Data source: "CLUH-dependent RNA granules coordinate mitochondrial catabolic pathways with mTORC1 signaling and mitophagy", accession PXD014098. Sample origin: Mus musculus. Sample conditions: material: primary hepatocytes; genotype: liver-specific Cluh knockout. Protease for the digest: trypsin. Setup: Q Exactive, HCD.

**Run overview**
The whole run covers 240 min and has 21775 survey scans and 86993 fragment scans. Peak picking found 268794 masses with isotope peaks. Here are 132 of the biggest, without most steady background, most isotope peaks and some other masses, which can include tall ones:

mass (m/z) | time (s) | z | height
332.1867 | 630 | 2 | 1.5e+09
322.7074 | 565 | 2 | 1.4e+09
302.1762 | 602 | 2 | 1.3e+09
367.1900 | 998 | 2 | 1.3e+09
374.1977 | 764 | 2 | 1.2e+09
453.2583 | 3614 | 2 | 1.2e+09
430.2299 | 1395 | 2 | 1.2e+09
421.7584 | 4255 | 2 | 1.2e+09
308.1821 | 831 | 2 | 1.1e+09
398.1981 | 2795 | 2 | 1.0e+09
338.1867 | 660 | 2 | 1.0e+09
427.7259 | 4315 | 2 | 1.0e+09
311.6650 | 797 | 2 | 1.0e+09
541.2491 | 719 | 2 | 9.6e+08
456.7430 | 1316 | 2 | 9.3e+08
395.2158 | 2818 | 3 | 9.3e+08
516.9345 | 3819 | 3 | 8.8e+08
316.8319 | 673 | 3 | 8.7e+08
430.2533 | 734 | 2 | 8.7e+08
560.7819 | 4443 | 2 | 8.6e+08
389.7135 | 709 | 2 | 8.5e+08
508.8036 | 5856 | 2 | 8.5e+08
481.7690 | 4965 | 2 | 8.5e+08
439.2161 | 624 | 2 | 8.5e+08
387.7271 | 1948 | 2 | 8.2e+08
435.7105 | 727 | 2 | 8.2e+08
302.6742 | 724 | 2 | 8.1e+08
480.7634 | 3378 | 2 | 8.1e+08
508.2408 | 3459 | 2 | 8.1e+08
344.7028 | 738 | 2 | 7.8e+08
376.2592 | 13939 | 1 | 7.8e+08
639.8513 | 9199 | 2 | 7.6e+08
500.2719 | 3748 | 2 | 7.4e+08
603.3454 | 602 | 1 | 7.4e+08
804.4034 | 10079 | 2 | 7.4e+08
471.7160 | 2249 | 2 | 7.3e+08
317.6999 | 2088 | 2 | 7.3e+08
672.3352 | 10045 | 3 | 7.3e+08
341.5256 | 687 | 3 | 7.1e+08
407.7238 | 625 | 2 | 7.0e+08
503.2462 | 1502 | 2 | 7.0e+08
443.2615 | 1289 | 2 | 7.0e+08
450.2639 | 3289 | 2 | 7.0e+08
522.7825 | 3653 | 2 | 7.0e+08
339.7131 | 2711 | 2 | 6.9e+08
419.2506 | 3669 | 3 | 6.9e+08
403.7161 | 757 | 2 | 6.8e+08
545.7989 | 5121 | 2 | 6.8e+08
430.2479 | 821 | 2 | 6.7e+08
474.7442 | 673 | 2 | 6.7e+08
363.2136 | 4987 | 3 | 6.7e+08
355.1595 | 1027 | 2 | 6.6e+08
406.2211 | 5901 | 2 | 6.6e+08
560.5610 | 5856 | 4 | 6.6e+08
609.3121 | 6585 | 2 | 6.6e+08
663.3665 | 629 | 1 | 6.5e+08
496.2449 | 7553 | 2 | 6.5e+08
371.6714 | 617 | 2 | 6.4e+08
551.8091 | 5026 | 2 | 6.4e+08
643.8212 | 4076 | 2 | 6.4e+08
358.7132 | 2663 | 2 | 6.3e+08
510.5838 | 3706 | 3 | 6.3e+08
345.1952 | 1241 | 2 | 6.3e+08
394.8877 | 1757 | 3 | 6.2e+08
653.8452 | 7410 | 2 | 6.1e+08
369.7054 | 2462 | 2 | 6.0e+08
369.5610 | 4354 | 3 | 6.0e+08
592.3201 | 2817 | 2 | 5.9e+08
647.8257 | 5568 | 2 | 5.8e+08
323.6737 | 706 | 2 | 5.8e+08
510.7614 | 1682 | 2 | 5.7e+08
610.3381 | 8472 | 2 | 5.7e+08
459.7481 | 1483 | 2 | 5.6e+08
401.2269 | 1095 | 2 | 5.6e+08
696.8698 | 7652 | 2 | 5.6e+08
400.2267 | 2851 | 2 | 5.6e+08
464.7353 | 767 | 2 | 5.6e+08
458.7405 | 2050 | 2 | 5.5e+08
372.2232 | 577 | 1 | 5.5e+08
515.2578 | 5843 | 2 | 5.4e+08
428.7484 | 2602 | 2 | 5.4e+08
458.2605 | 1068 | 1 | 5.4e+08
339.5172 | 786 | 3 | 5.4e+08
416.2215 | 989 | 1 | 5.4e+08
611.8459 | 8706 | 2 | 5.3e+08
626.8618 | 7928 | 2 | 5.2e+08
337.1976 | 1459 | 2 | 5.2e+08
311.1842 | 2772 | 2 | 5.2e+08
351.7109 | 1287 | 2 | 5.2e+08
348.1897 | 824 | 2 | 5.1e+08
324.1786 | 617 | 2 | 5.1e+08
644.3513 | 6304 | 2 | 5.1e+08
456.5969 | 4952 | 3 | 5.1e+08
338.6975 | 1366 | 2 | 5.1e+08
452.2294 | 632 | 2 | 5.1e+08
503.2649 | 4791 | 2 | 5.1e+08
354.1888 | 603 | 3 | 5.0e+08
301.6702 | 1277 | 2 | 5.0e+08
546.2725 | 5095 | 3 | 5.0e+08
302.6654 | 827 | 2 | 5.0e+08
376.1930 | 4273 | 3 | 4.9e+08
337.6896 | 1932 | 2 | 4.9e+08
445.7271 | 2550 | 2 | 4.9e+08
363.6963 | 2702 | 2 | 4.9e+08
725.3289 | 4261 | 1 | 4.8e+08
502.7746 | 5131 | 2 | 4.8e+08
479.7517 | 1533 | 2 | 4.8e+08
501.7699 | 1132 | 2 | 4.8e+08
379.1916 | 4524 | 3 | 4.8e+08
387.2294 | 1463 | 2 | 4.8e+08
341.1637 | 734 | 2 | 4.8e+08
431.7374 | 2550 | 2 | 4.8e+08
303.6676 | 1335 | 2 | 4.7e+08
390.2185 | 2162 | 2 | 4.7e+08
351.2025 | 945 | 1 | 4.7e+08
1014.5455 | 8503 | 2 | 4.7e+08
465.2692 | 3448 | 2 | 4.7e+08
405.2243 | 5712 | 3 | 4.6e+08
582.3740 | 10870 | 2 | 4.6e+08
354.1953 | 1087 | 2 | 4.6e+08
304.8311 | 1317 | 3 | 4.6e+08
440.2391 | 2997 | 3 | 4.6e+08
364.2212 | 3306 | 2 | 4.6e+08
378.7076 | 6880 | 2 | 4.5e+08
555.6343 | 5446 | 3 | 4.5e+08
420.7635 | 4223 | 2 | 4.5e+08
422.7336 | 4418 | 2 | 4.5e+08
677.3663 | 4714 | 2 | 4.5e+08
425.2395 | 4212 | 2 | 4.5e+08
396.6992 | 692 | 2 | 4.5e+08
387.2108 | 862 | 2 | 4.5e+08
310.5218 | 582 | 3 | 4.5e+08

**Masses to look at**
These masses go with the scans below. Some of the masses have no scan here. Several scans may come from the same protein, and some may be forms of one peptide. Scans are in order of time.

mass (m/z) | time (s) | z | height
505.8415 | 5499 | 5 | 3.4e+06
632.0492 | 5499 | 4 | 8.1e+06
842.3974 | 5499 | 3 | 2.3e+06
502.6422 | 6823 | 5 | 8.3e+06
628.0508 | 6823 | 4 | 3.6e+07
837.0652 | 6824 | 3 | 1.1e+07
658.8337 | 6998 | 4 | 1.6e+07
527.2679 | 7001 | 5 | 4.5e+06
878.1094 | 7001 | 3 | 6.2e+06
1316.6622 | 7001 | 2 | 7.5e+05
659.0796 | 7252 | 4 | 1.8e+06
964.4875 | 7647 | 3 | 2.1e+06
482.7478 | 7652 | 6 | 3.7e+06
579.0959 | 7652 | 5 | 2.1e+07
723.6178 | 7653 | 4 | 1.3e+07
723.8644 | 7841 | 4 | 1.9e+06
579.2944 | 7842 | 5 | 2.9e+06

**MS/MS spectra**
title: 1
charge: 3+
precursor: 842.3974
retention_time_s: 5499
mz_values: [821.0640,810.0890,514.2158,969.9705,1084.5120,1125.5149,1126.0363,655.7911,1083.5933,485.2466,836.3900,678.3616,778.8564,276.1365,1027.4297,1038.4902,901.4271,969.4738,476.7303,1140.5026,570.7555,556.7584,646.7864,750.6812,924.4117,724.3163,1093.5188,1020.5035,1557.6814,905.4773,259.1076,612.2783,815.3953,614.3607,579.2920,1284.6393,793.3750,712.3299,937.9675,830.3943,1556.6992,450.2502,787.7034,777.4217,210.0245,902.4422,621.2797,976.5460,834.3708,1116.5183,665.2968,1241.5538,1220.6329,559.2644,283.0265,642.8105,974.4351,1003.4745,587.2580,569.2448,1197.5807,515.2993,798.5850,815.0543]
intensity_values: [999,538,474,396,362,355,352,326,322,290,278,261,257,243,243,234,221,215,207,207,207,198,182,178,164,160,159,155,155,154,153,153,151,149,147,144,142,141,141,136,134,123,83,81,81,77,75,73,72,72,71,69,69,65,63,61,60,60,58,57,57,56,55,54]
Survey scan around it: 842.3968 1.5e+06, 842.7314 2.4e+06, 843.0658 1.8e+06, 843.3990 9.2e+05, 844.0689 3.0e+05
Peptide call: FQSSHHSTDITSLDQYVERM(+15.99)K
Posterior probability: 0.99
Protein: Endoplasmin (Hsp90b1, P08113)
Interpreted peaks: 259.1076 b2-NH3 | 276.1365 b2 | 450.2502 y3 | 476.7303 y7-NH3++ | 485.2466 y7++ | 514.2158 b9++ | 559.2644 a5 | 569.2448 b5-H2O | 570.7555 b10++ | 579.2920 y4 | 587.2580 b5 | 612.2783 b11-H2O++ | 614.3607 y5-CH4SO | 621.2797 b11++ | 642.8105 y10++ | 655.7911 b12-H2O++ | 678.3616 y5 | 712.3299 b13-H2O++ | 724.3163 b6 | 777.4217 y6-CH4SO | 778.8564 b14++ | 793.3750 y20+++ | 821.0640 parent-CH4SO+++ | 834.3708 b15-NH3++ | 836.3900 parent-H2O+++ | 901.4271 y15++ | 924.4117 b16++ | 937.9675 y16-CH4SO++ | 969.4738 y7 | 969.9705 y16++ | 1027.4297 b9 | 1038.4902 y17++ | 1084.5120 y8 | 1116.5183 b19++ | 1125.5149 y19++ | 1140.5026 b10 | 1197.5807 y9 | 1220.6329 y10-CH4SO | 1241.5538 b11 | 1284.6393 y10 | 1556.6992 b14

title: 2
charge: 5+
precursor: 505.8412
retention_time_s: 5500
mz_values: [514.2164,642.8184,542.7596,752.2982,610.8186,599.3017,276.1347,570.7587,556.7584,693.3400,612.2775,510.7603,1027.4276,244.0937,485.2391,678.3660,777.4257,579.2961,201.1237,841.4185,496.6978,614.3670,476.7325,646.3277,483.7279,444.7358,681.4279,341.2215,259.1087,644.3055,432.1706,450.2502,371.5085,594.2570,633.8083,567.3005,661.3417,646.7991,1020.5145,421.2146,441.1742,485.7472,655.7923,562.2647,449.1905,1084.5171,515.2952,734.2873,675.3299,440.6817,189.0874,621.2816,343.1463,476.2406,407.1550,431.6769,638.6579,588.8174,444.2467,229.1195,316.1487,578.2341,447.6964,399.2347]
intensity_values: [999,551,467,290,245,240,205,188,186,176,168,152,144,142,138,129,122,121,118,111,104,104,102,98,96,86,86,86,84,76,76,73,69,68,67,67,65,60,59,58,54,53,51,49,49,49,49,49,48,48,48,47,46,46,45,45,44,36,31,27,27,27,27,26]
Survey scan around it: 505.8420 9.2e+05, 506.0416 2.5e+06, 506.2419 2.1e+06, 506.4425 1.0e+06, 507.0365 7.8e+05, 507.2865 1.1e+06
The same neutral mass as scan 1, at another charge and at about the same time. Shared peaks include scan 1's b9++, b10++, b11++, y3, y4, y5, y8 and y10++.
Peptide call: FQSSHHSTDITSLDQYVERM(+15.99)K
Posterior probability: 0.99
Protein: Endoplasmin (Hsp90b1, P08113)
Interpreted peaks: 189.0874 int ST | 201.1237 int SL | 229.1195 int DI | 244.0937 int DQ | 259.1087 b2-NH3 | 276.1347 b2 | 316.1487 int SLD | 343.1463 b9+++ | 407.1550 int DQY | 421.2146 y6++ | 441.1742 int HSTD | 447.6964 b8-H2O++ | 449.1905 int SSHH | 450.2502 y3 | 476.2406 y7-H2O++ | 476.7325 y7-NH3++ | 510.7603 y8-CH4SO++ | 514.2164 b9++ | 515.2952 y4-CH4SO | 542.7596 y8++ | 562.2647 b15+++ | 567.3005 y9-CH4SO++ | 570.7587 b10++ | 579.2961 y4 | 599.3017 y9++ | 610.8186 y10-CH4SO++ | 612.2775 b11-H2O++ | 614.3670 y5-CH4SO | 621.2816 b11++ | 633.8083 y10-H2O++ | 642.8184 y10++ | 655.7923 b12-H2O++ | 661.3417 y5-NH3 | 678.3660 y5 | 693.3400 y11++ | 777.4257 y6-CH4SO | 841.4185 y6 | 1020.5145 y8-CH4SO | 1027.4276 b9 | 1084.5171 y8

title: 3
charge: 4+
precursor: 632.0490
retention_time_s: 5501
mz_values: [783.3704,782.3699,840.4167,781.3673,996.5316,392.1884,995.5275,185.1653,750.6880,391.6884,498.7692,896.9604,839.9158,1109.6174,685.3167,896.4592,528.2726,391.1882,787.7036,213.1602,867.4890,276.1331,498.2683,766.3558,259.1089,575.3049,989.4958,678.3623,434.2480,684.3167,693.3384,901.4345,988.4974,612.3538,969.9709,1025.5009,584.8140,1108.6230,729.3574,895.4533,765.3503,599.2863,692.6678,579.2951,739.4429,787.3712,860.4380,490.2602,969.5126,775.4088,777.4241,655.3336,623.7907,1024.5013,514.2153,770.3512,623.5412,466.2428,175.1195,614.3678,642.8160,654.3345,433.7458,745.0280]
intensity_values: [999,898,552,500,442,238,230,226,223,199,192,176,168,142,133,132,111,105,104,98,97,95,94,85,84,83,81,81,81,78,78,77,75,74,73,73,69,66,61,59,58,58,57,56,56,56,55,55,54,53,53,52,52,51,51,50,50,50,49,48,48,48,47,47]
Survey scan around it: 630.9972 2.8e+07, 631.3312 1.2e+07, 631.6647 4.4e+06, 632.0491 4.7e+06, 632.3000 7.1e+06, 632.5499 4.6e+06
Same neutral mass as scan 2, in a different charge state and at about the same time. Recurring here: scan 2's b2, b9++, y4, y5, y10++ and y11++.
Peptide call: FQSSHHSTDITSLDQYVERM(+15.99)K
Posterior probability: 0.90
Protein: Endoplasmin (Hsp90b1, P08113)
Interpreted peaks: 259.1089 b2-NH3 | 276.1331 b2 | 514.2153 b9++ | 579.2951 y4 | 642.8160 y10++ | 678.3623 y5 | 692.6678 y17+++ | 693.3384 y11++ | 750.6880 y19+++ | 770.3512 b14-NH3++ | 777.4241 y6-CH4SO | 901.4345 y15++ | 969.9709 y16++

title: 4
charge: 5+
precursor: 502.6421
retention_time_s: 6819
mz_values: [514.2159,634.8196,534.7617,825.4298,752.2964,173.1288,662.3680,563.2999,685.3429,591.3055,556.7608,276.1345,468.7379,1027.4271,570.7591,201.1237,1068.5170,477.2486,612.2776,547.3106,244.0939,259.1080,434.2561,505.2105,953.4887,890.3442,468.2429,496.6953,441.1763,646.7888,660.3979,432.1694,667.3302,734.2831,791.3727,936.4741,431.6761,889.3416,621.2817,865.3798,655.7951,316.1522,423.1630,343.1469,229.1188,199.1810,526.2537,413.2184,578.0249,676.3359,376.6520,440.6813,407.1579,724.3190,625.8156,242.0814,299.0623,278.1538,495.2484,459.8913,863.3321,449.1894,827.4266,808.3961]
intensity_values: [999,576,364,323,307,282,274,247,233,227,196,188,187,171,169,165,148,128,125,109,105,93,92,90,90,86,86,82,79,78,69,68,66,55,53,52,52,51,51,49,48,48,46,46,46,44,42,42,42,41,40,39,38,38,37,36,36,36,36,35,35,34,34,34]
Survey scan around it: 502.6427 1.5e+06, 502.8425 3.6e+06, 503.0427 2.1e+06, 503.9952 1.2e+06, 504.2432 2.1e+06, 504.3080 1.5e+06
Relative to scan 3, the neutral mass is about 15.99 Da lighter. Shared peaks include that scan's b2 and b9++. Moved by the same mass, divided by the ion's charge: scan 3's y4 to 563.2999, y5 to 662.3680, y10++ to 634.8196, y11++ to 685.3429.
Peptide call: FQSSHHSTDITSLDQYVERMK
Posterior probability: 0.99
Protein: Endoplasmin (Hsp90b1, P08113)
Interpreted peaks: 173.1288 int SL-CO | 201.1237 int SL | 229.1188 int DI | 244.0939 int DQ | 259.1080 b2-NH3 | 276.1345 b2 | 278.1538 y2 | 316.1522 int SLD | 343.1469 b9+++ | 407.1579 int DQY | 413.2184 y6++ | 434.2561 y3 | 441.1763 int HSTD | 449.1894 int SSHH | 468.2429 y7-H2O++ | 468.7379 y7-NH3++ | 477.2486 y7++ | 505.2105 b9-H2O++ | 514.2159 b9++ | 526.2537 y8-NH3++ | 534.7617 y8++ | 563.2999 y4 | 570.7591 b10++ | 591.3055 y9++ | 612.2776 b11-H2O++ | 621.2817 b11++ | 625.8156 y10-H2O++ | 634.8196 y10++ | 655.7951 b12-H2O++ | 662.3680 y5 | 676.3359 y11-H2O++ | 685.3429 y11++ | 724.3190 b6 | 808.3961 y6-NH3 | 825.4298 y6 | 953.4887 y7 | 1027.4271 b9 | 1068.5170 y8

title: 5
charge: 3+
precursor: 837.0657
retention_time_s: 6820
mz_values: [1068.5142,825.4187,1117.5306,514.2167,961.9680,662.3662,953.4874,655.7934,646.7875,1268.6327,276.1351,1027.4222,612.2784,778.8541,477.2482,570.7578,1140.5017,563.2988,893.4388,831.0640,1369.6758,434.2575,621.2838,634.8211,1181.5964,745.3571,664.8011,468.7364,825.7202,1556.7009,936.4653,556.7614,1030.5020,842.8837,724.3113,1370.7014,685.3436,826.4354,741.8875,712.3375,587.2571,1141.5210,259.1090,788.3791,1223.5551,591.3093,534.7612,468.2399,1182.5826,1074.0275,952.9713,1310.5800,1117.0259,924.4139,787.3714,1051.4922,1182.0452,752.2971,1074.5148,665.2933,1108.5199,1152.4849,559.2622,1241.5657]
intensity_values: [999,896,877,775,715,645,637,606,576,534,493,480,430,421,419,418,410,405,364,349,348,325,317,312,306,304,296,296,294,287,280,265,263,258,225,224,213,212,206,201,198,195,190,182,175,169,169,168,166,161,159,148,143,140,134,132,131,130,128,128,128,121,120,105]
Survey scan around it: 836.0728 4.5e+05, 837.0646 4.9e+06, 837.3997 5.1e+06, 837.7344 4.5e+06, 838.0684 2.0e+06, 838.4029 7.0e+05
The same neutral mass as scan 4, at another charge and at about the same time. Recurring here: that scan's y5, y7, y7++, y8, y8++, y9++, y10++ and y11++.
Peptide call: FQSSHHSTDITSLDQYVERMK
Posterior probability: 0.99
Protein: Endoplasmin (Hsp90b1, P08113)
Interpreted peaks: 259.1090 b2-NH3 | 276.1351 b2 | 434.2575 y3 | 468.2399 y7-H2O++ | 468.7364 y7-NH3++ | 477.2482 y7++ | 514.2167 b9++ | 534.7612 y8++ | 559.2622 a5 | 563.2988 y4 | 570.7578 b10++ | 587.2571 b5 | 591.3093 y9++ | 612.2784 b11-H2O++ | 621.2838 b11++ | 634.8211 y10++ | 655.7934 b12-H2O++ | 662.3662 y5 | 664.8011 b12++ | 685.3436 y11++ | 712.3375 b13-H2O++ | 724.3113 b6 | 741.8875 y12++ | 745.3571 y19+++ | 778.8541 b14++ | 831.0640 parent-H2O+++ | 842.8837 b15++ | 893.4388 y15++ | 924.4139 b16++ | 936.4653 y7-NH3 | 952.9713 y16-H2O++ | 953.4874 y7 | 961.9680 y16++ | 1027.4222 b9 | 1030.5020 y17++ | 1051.4922 y8-NH3 | 1068.5142 y8 | 1074.0275 y18++ | 1108.5199 y19-H2O++ | 1117.5306 y19++ | 1140.5017 b10 | 1181.5964 y9 | 1182.0452 b20++ | 1223.5551 b11-H2O | 1241.5657 b11 | 1268.6327 y10 | 1310.5800 b12-H2O | 1369.6758 y11 | 1556.7009 b14

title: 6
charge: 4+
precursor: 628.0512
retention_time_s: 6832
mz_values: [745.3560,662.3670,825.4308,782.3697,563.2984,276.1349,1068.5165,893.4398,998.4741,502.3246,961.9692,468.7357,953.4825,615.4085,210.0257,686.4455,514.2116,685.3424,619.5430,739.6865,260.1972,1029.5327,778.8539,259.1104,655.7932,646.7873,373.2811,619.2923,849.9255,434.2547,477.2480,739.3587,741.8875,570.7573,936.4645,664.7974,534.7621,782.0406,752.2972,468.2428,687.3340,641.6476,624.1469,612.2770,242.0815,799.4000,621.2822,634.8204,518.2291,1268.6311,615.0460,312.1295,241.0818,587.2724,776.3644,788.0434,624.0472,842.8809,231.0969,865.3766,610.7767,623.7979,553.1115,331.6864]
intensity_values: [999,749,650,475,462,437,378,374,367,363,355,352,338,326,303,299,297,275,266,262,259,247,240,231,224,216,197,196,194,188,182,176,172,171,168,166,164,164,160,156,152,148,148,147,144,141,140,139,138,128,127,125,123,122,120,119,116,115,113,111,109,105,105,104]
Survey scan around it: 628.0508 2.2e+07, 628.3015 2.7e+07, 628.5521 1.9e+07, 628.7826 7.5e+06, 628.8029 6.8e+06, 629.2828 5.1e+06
The same neutral mass as scan 5, in a different charge state and at about the same time. Recurring here: scan 5's y8++, y10, y10++, y11++, y12++, y15++, y16++ and y19+++.
Peptide call: FQSSHHSTDITSLDQYVERMK
Posterior probability: 0.99
Protein: Endoplasmin (Hsp90b1, P08113)
Interpreted peaks: 259.1104 b2-NH3 | 276.1349 b2 | 312.1295 int SSH | 331.6864 y5++ | 434.2547 y3 | 468.2428 y7-H2O++ | 468.7357 y7-NH3++ | 477.2480 y7++ | 514.2116 b9++ | 534.7621 y8++ | 563.2984 y4 | 570.7573 b10++ | 612.2770 b11-H2O++ | 621.2822 b11++ | 623.7979 parent-NH3++++ | 624.0472 parent-NH3++++ isotope | 634.8204 y10++ | 641.6476 y16+++ | 655.7932 b12-H2O++ | 662.3670 y5 | 664.7974 b12++ | 685.3424 y11++ | 687.3340 y17+++ | 741.8875 y12++ | 745.3560 y19+++ | 778.8539 b14++ | 788.0434 y20+++ | 799.4000 y13++ | 825.4308 y6 | 842.8809 b15++ | 849.9255 y14++ | 893.4398 y15++ | 936.4645 y7-NH3 | 953.4825 y7 | 961.9692 y16++ | 1068.5165 y8 | 1268.6311 y10

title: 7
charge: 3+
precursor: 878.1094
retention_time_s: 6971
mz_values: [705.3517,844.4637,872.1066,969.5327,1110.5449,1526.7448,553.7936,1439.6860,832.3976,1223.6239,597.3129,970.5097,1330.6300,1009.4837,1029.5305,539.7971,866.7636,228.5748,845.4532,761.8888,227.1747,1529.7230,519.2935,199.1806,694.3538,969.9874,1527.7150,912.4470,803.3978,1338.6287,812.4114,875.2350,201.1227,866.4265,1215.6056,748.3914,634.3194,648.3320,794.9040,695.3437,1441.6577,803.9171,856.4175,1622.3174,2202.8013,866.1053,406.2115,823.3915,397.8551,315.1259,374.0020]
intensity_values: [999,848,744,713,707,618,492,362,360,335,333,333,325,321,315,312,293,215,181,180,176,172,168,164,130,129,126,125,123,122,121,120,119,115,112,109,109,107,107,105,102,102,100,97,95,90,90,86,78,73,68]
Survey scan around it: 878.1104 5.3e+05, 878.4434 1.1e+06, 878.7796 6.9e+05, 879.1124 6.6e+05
Peptide call: LLRFQSSHHSTDITSLDQYVER
Posterior probability: 0.90
Protein: Endoplasmin (Hsp90b1, P08113)
Interpreted peaks: 199.1806 a2 | 201.1227 int SL | 227.1747 b2 | 553.7936 b9++ | 597.3129 b10++ | 694.3538 y5 | 705.3517 b12++ | 761.8888 b13++ | 803.3978 b14-H2O++ | 803.9171 b14-NH3++ | 812.4114 b14++ | 823.3915 y14-H2O++ | 832.3976 y14++ | 872.1066 parent-H2O+++ | 969.5327 b8 | 969.9874 b17++ | 1009.4837 y8 | 1110.5449 y9 | 1223.6239 y10 | 1338.6287 y11 | 1439.6860 y12 | 1526.7448 y13

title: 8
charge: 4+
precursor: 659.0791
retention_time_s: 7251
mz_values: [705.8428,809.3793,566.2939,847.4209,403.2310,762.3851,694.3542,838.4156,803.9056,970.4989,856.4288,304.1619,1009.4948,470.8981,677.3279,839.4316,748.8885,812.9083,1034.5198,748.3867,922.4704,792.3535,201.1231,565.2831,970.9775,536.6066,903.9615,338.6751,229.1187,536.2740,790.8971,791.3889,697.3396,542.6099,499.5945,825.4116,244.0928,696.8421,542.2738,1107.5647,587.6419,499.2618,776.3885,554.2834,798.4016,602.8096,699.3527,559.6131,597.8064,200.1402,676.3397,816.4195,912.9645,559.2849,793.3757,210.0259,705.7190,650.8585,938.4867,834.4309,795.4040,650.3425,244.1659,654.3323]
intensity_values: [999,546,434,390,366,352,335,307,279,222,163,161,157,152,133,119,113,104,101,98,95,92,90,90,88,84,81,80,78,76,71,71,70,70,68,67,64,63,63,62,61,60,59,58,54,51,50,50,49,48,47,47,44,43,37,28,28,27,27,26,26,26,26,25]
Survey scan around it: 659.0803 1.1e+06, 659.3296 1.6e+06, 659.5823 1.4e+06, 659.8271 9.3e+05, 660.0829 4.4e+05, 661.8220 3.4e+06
Against scan 7, the neutral mass is about 0.98 Da heavier. Recurring here: that scan's y5 and y8. Shifted by that mass, divided by the ion's charge: scan 7's b9++ to 554.2834, b10++ to 597.8064, b12++ to 705.8428, b13++ to 762.3851, b14++ to 812.9083.
Peptide call: LLRFQ(+0.98)SSHHSTDITSLDQYVER
Posterior probability: 0.85
Not ruled out: another sequence or form (prob. 0.15)
Protein: Endoplasmin (Hsp90b1, P08113)
Interpreted peaks: 201.1231 int SL | 229.1187 int DI | 244.0928 int DQ | 304.1619 y2 | 338.6751 y5-H2O++ | 403.2310 y3 | 470.8981 b12+++ | 542.2738 b14+++ | 542.6099 b14+++ isotope | 554.2834 b9++ | 566.2939 y4 | 597.8064 b10++ | 676.3397 y5-H2O | 677.3279 y5-NH3 | 694.3542 y5 | 696.8421 b12-H2O++ | 697.3396 b12-H2O++ isotope | 705.8428 b12++ | 762.3851 b13++ | 792.3535 y6-NH3 | 803.9056 b14-H2O++ | 809.3793 y6 | 812.9083 b14++ | 816.4195 b7-NH3 | 847.4209 b15-H2O++ | 856.4288 b15++ | 903.9615 b16-H2O++ | 912.9645 b16++ | 922.4704 y7 | 1009.4948 y8 | 1034.5198 b18++ | 1107.5647 b9

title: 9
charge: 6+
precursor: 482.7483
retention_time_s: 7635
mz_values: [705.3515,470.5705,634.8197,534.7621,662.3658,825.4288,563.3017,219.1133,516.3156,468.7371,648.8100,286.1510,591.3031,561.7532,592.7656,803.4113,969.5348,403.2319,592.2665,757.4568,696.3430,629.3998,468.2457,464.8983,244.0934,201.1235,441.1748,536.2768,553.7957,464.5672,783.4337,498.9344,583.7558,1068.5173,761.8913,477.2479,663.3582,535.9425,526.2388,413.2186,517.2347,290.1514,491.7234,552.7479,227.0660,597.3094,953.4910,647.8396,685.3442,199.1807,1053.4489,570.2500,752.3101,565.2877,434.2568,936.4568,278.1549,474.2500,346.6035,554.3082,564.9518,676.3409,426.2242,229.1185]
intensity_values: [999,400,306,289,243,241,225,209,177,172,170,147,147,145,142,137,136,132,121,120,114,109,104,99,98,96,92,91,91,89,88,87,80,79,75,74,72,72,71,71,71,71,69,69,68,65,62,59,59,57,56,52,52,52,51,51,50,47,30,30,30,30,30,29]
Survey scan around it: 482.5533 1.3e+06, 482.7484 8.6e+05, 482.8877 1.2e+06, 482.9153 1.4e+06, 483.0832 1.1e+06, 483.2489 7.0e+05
Compared with scan 7, this peptide measures about 259.14 Da heavier. Shared peaks include scan 7's b8, b9++, b10++, b12++ and b13++. Shifted by that mass: that scan's y5 to 953.4910 (y7 here).
Peptide call: LLRFQSSHHSTDITSLDQYVERMK
Posterior probability: 0.99
Protein: Endoplasmin (Hsp90b1, P08113)
Interpreted peaks: 199.1807 a2 | 201.1235 int SL | 229.1185 int DI | 244.0934 int DQ | 278.1549 y2 | 286.1510 int ER | 413.2186 y6++ | 434.2568 y3 | 441.1748 int HSTD | 468.2457 y7-H2O++ | 468.7371 y7-NH3++ | 470.5705 b12+++ | 477.2479 y7++ | 534.7621 y8++ | 553.7957 b9++ | 563.3017 y4 | 591.3031 y9++ | 597.3094 b10++ | 634.8197 y10++ | 647.8396 b11++ | 662.3658 y5 | 676.3409 y11-H2O++ | 685.3442 y11++ | 696.3430 b12-H2O++ | 705.3515 b12++ | 761.8913 b13++ | 803.4113 b14-H2O++ | 825.4288 y6 | 936.4568 y7-NH3 | 953.4910 y7 | 969.5348 b8 | 1068.5173 y8

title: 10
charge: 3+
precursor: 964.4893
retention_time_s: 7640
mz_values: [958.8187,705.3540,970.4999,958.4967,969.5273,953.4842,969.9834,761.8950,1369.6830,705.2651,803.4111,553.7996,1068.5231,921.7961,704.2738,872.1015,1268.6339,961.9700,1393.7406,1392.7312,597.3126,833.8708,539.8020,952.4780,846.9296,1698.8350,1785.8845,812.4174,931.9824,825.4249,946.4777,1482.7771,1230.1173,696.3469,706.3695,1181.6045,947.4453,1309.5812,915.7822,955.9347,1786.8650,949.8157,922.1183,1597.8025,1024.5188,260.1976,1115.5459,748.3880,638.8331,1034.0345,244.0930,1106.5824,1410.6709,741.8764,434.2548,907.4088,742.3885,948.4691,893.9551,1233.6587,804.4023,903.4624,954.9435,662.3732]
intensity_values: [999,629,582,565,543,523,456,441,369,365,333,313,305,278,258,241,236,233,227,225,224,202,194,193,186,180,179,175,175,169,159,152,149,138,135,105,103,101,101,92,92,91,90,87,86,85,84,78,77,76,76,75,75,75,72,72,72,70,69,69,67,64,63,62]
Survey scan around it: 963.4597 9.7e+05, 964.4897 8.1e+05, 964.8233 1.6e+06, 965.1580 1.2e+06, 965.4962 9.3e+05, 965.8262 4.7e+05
The same neutral mass as scan 9, in a different charge state and at about the same time. Recurring here: scan 9's b10++, b12++, b13++, y3, y5, y6, y7 and y8.
Peptide call: LLRFQSSHHSTDITSLDQYVERMK
Posterior probability: 0.99
Protein: Endoplasmin (Hsp90b1, P08113)
Interpreted peaks: 244.0930 int DQ | 434.2548 y3 | 553.7996 b9++ | 597.3126 b10++ | 638.8331 b11-H2O++ | 662.3732 y5 | 696.3469 b12-H2O++ | 705.3540 b12++ | 741.8764 y12++ | 761.8950 b13++ | 803.4111 b14-H2O++ | 812.4174 b14++ | 825.4249 y6 | 846.9296 b15-H2O++ | 903.4624 b16-H2O++ | 953.4842 y7 | 958.4967 parent-H2O+++ | 958.8187 parent-NH3+++ | 961.9700 y16++ | 969.5273 b8 | 969.9834 b17++ | 1034.0345 b18++ | 1068.5231 y8 | 1106.5824 b9 | 1115.5459 b19++ | 1181.6045 y9 | 1268.6339 y10 | 1369.6830 y11 | 1482.7771 y12 | 1597.8025 y13 | 1698.8350 y14 | 1785.8845 y15

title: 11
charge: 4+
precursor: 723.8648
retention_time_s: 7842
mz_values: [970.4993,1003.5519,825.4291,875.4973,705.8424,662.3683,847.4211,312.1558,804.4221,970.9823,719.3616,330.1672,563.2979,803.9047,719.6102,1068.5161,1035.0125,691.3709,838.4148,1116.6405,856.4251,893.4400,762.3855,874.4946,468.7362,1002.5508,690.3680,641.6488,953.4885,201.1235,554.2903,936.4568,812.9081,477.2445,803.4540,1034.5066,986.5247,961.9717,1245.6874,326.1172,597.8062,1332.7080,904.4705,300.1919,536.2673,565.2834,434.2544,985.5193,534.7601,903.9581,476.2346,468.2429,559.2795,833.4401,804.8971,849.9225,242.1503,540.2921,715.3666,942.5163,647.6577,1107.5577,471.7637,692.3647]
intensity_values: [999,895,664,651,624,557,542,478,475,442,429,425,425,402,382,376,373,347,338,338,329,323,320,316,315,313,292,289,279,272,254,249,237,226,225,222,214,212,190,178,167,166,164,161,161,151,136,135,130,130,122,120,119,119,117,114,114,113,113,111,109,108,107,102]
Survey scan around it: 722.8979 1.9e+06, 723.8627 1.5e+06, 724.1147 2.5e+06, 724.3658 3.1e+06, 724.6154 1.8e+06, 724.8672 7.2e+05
Against scan 9, the neutral mass is about 0.98 Da heavier. Shared peaks include scan 9's y3, y4, y5, y6, y7, y7++, y8 and y8++. Shifted by that mass, divided by the ion's charge: that scan's b9++ to 554.2903, b10++ to 597.8062, b12++ to 705.8424, b13++ to 762.3855.
Peptide call: LLRFQ(+0.98)SSHHSTDITSLDQYVERMK
Posterior probability: 0.90
Protein: Endoplasmin (Hsp90b1, P08113)
Interpreted peaks: 201.1235 int SL | 312.1558 int TDI-H2O | 330.1672 int TDI | 434.2544 y3 | 468.2429 y7-H2O++ | 468.7362 y7-NH3++ | 477.2445 y7++ | 534.7601 y8++ | 554.2903 b9++ | 563.2979 y4 | 597.8062 b10++ | 641.6488 y16+++ | 662.3683 y5 | 705.8424 b12++ | 719.3616 parent-H2O++++ | 719.6102 parent-NH3++++ | 762.3855 b13++ | 803.9047 b14-H2O++ | 812.9081 b14++ | 825.4291 y6 | 847.4211 b15-H2O++ | 849.9225 y14++ | 856.4251 b15++ | 893.4400 y15++ | 903.9581 b16-H2O++ | 936.4568 y7-NH3 | 953.4885 y7 | 961.9717 y16++ | 1034.5066 b18++ | 1035.0125 b18++ isotope | 1068.5161 y8

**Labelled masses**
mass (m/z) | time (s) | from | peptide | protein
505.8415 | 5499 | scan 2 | FQSSHHSTDITSLDQYVERM(+15.99)K | Hsp90b1
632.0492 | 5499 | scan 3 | FQSSHHSTDITSLDQYVERM(+15.99)K | Hsp90b1
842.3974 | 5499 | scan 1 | FQSSHHSTDITSLDQYVERM(+15.99)K | Hsp90b1
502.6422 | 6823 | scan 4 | FQSSHHSTDITSLDQYVERMK | Hsp90b1
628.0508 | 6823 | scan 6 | FQSSHHSTDITSLDQYVERMK | Hsp90b1
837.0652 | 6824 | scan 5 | FQSSHHSTDITSLDQYVERMK | Hsp90b1
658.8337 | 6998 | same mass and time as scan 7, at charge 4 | LLRFQSSHHSTDITSLDQYVER | Hsp90b1
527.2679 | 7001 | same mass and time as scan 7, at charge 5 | LLRFQSSHHSTDITSLDQYVER | Hsp90b1
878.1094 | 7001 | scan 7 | LLRFQSSHHSTDITSLDQYVER | Hsp90b1
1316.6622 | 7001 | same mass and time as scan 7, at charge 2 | LLRFQSSHHSTDITSLDQYVER | Hsp90b1
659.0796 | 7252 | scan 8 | LLRFQ(+0.98)SSHHSTDITSLDQYVER | Hsp90b1
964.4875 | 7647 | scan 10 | LLRFQSSHHSTDITSLDQYVERMK | Hsp90b1
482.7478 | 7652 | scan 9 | LLRFQSSHHSTDITSLDQYVERMK | Hsp90b1
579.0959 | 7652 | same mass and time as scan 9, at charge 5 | LLRFQSSHHSTDITSLDQYVERMK | Hsp90b1
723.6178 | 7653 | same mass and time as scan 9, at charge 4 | LLRFQSSHHSTDITSLDQYVERMK | Hsp90b1
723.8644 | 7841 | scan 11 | LLRFQ(+0.98)SSHHSTDITSLDQYVERMK | Hsp90b1
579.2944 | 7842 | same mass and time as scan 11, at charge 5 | LLRFQ(+0.98)SSHHSTDITSLDQYVERMK | Hsp90b1

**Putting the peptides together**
- Scans 1, 2, 3, 4, 5, 6, 7, 8, 9, 10 and 11: 3 peptides of Endoplasmin (Hsp90b1, P08113). These scans cover residues 509-532 of its 802 residues.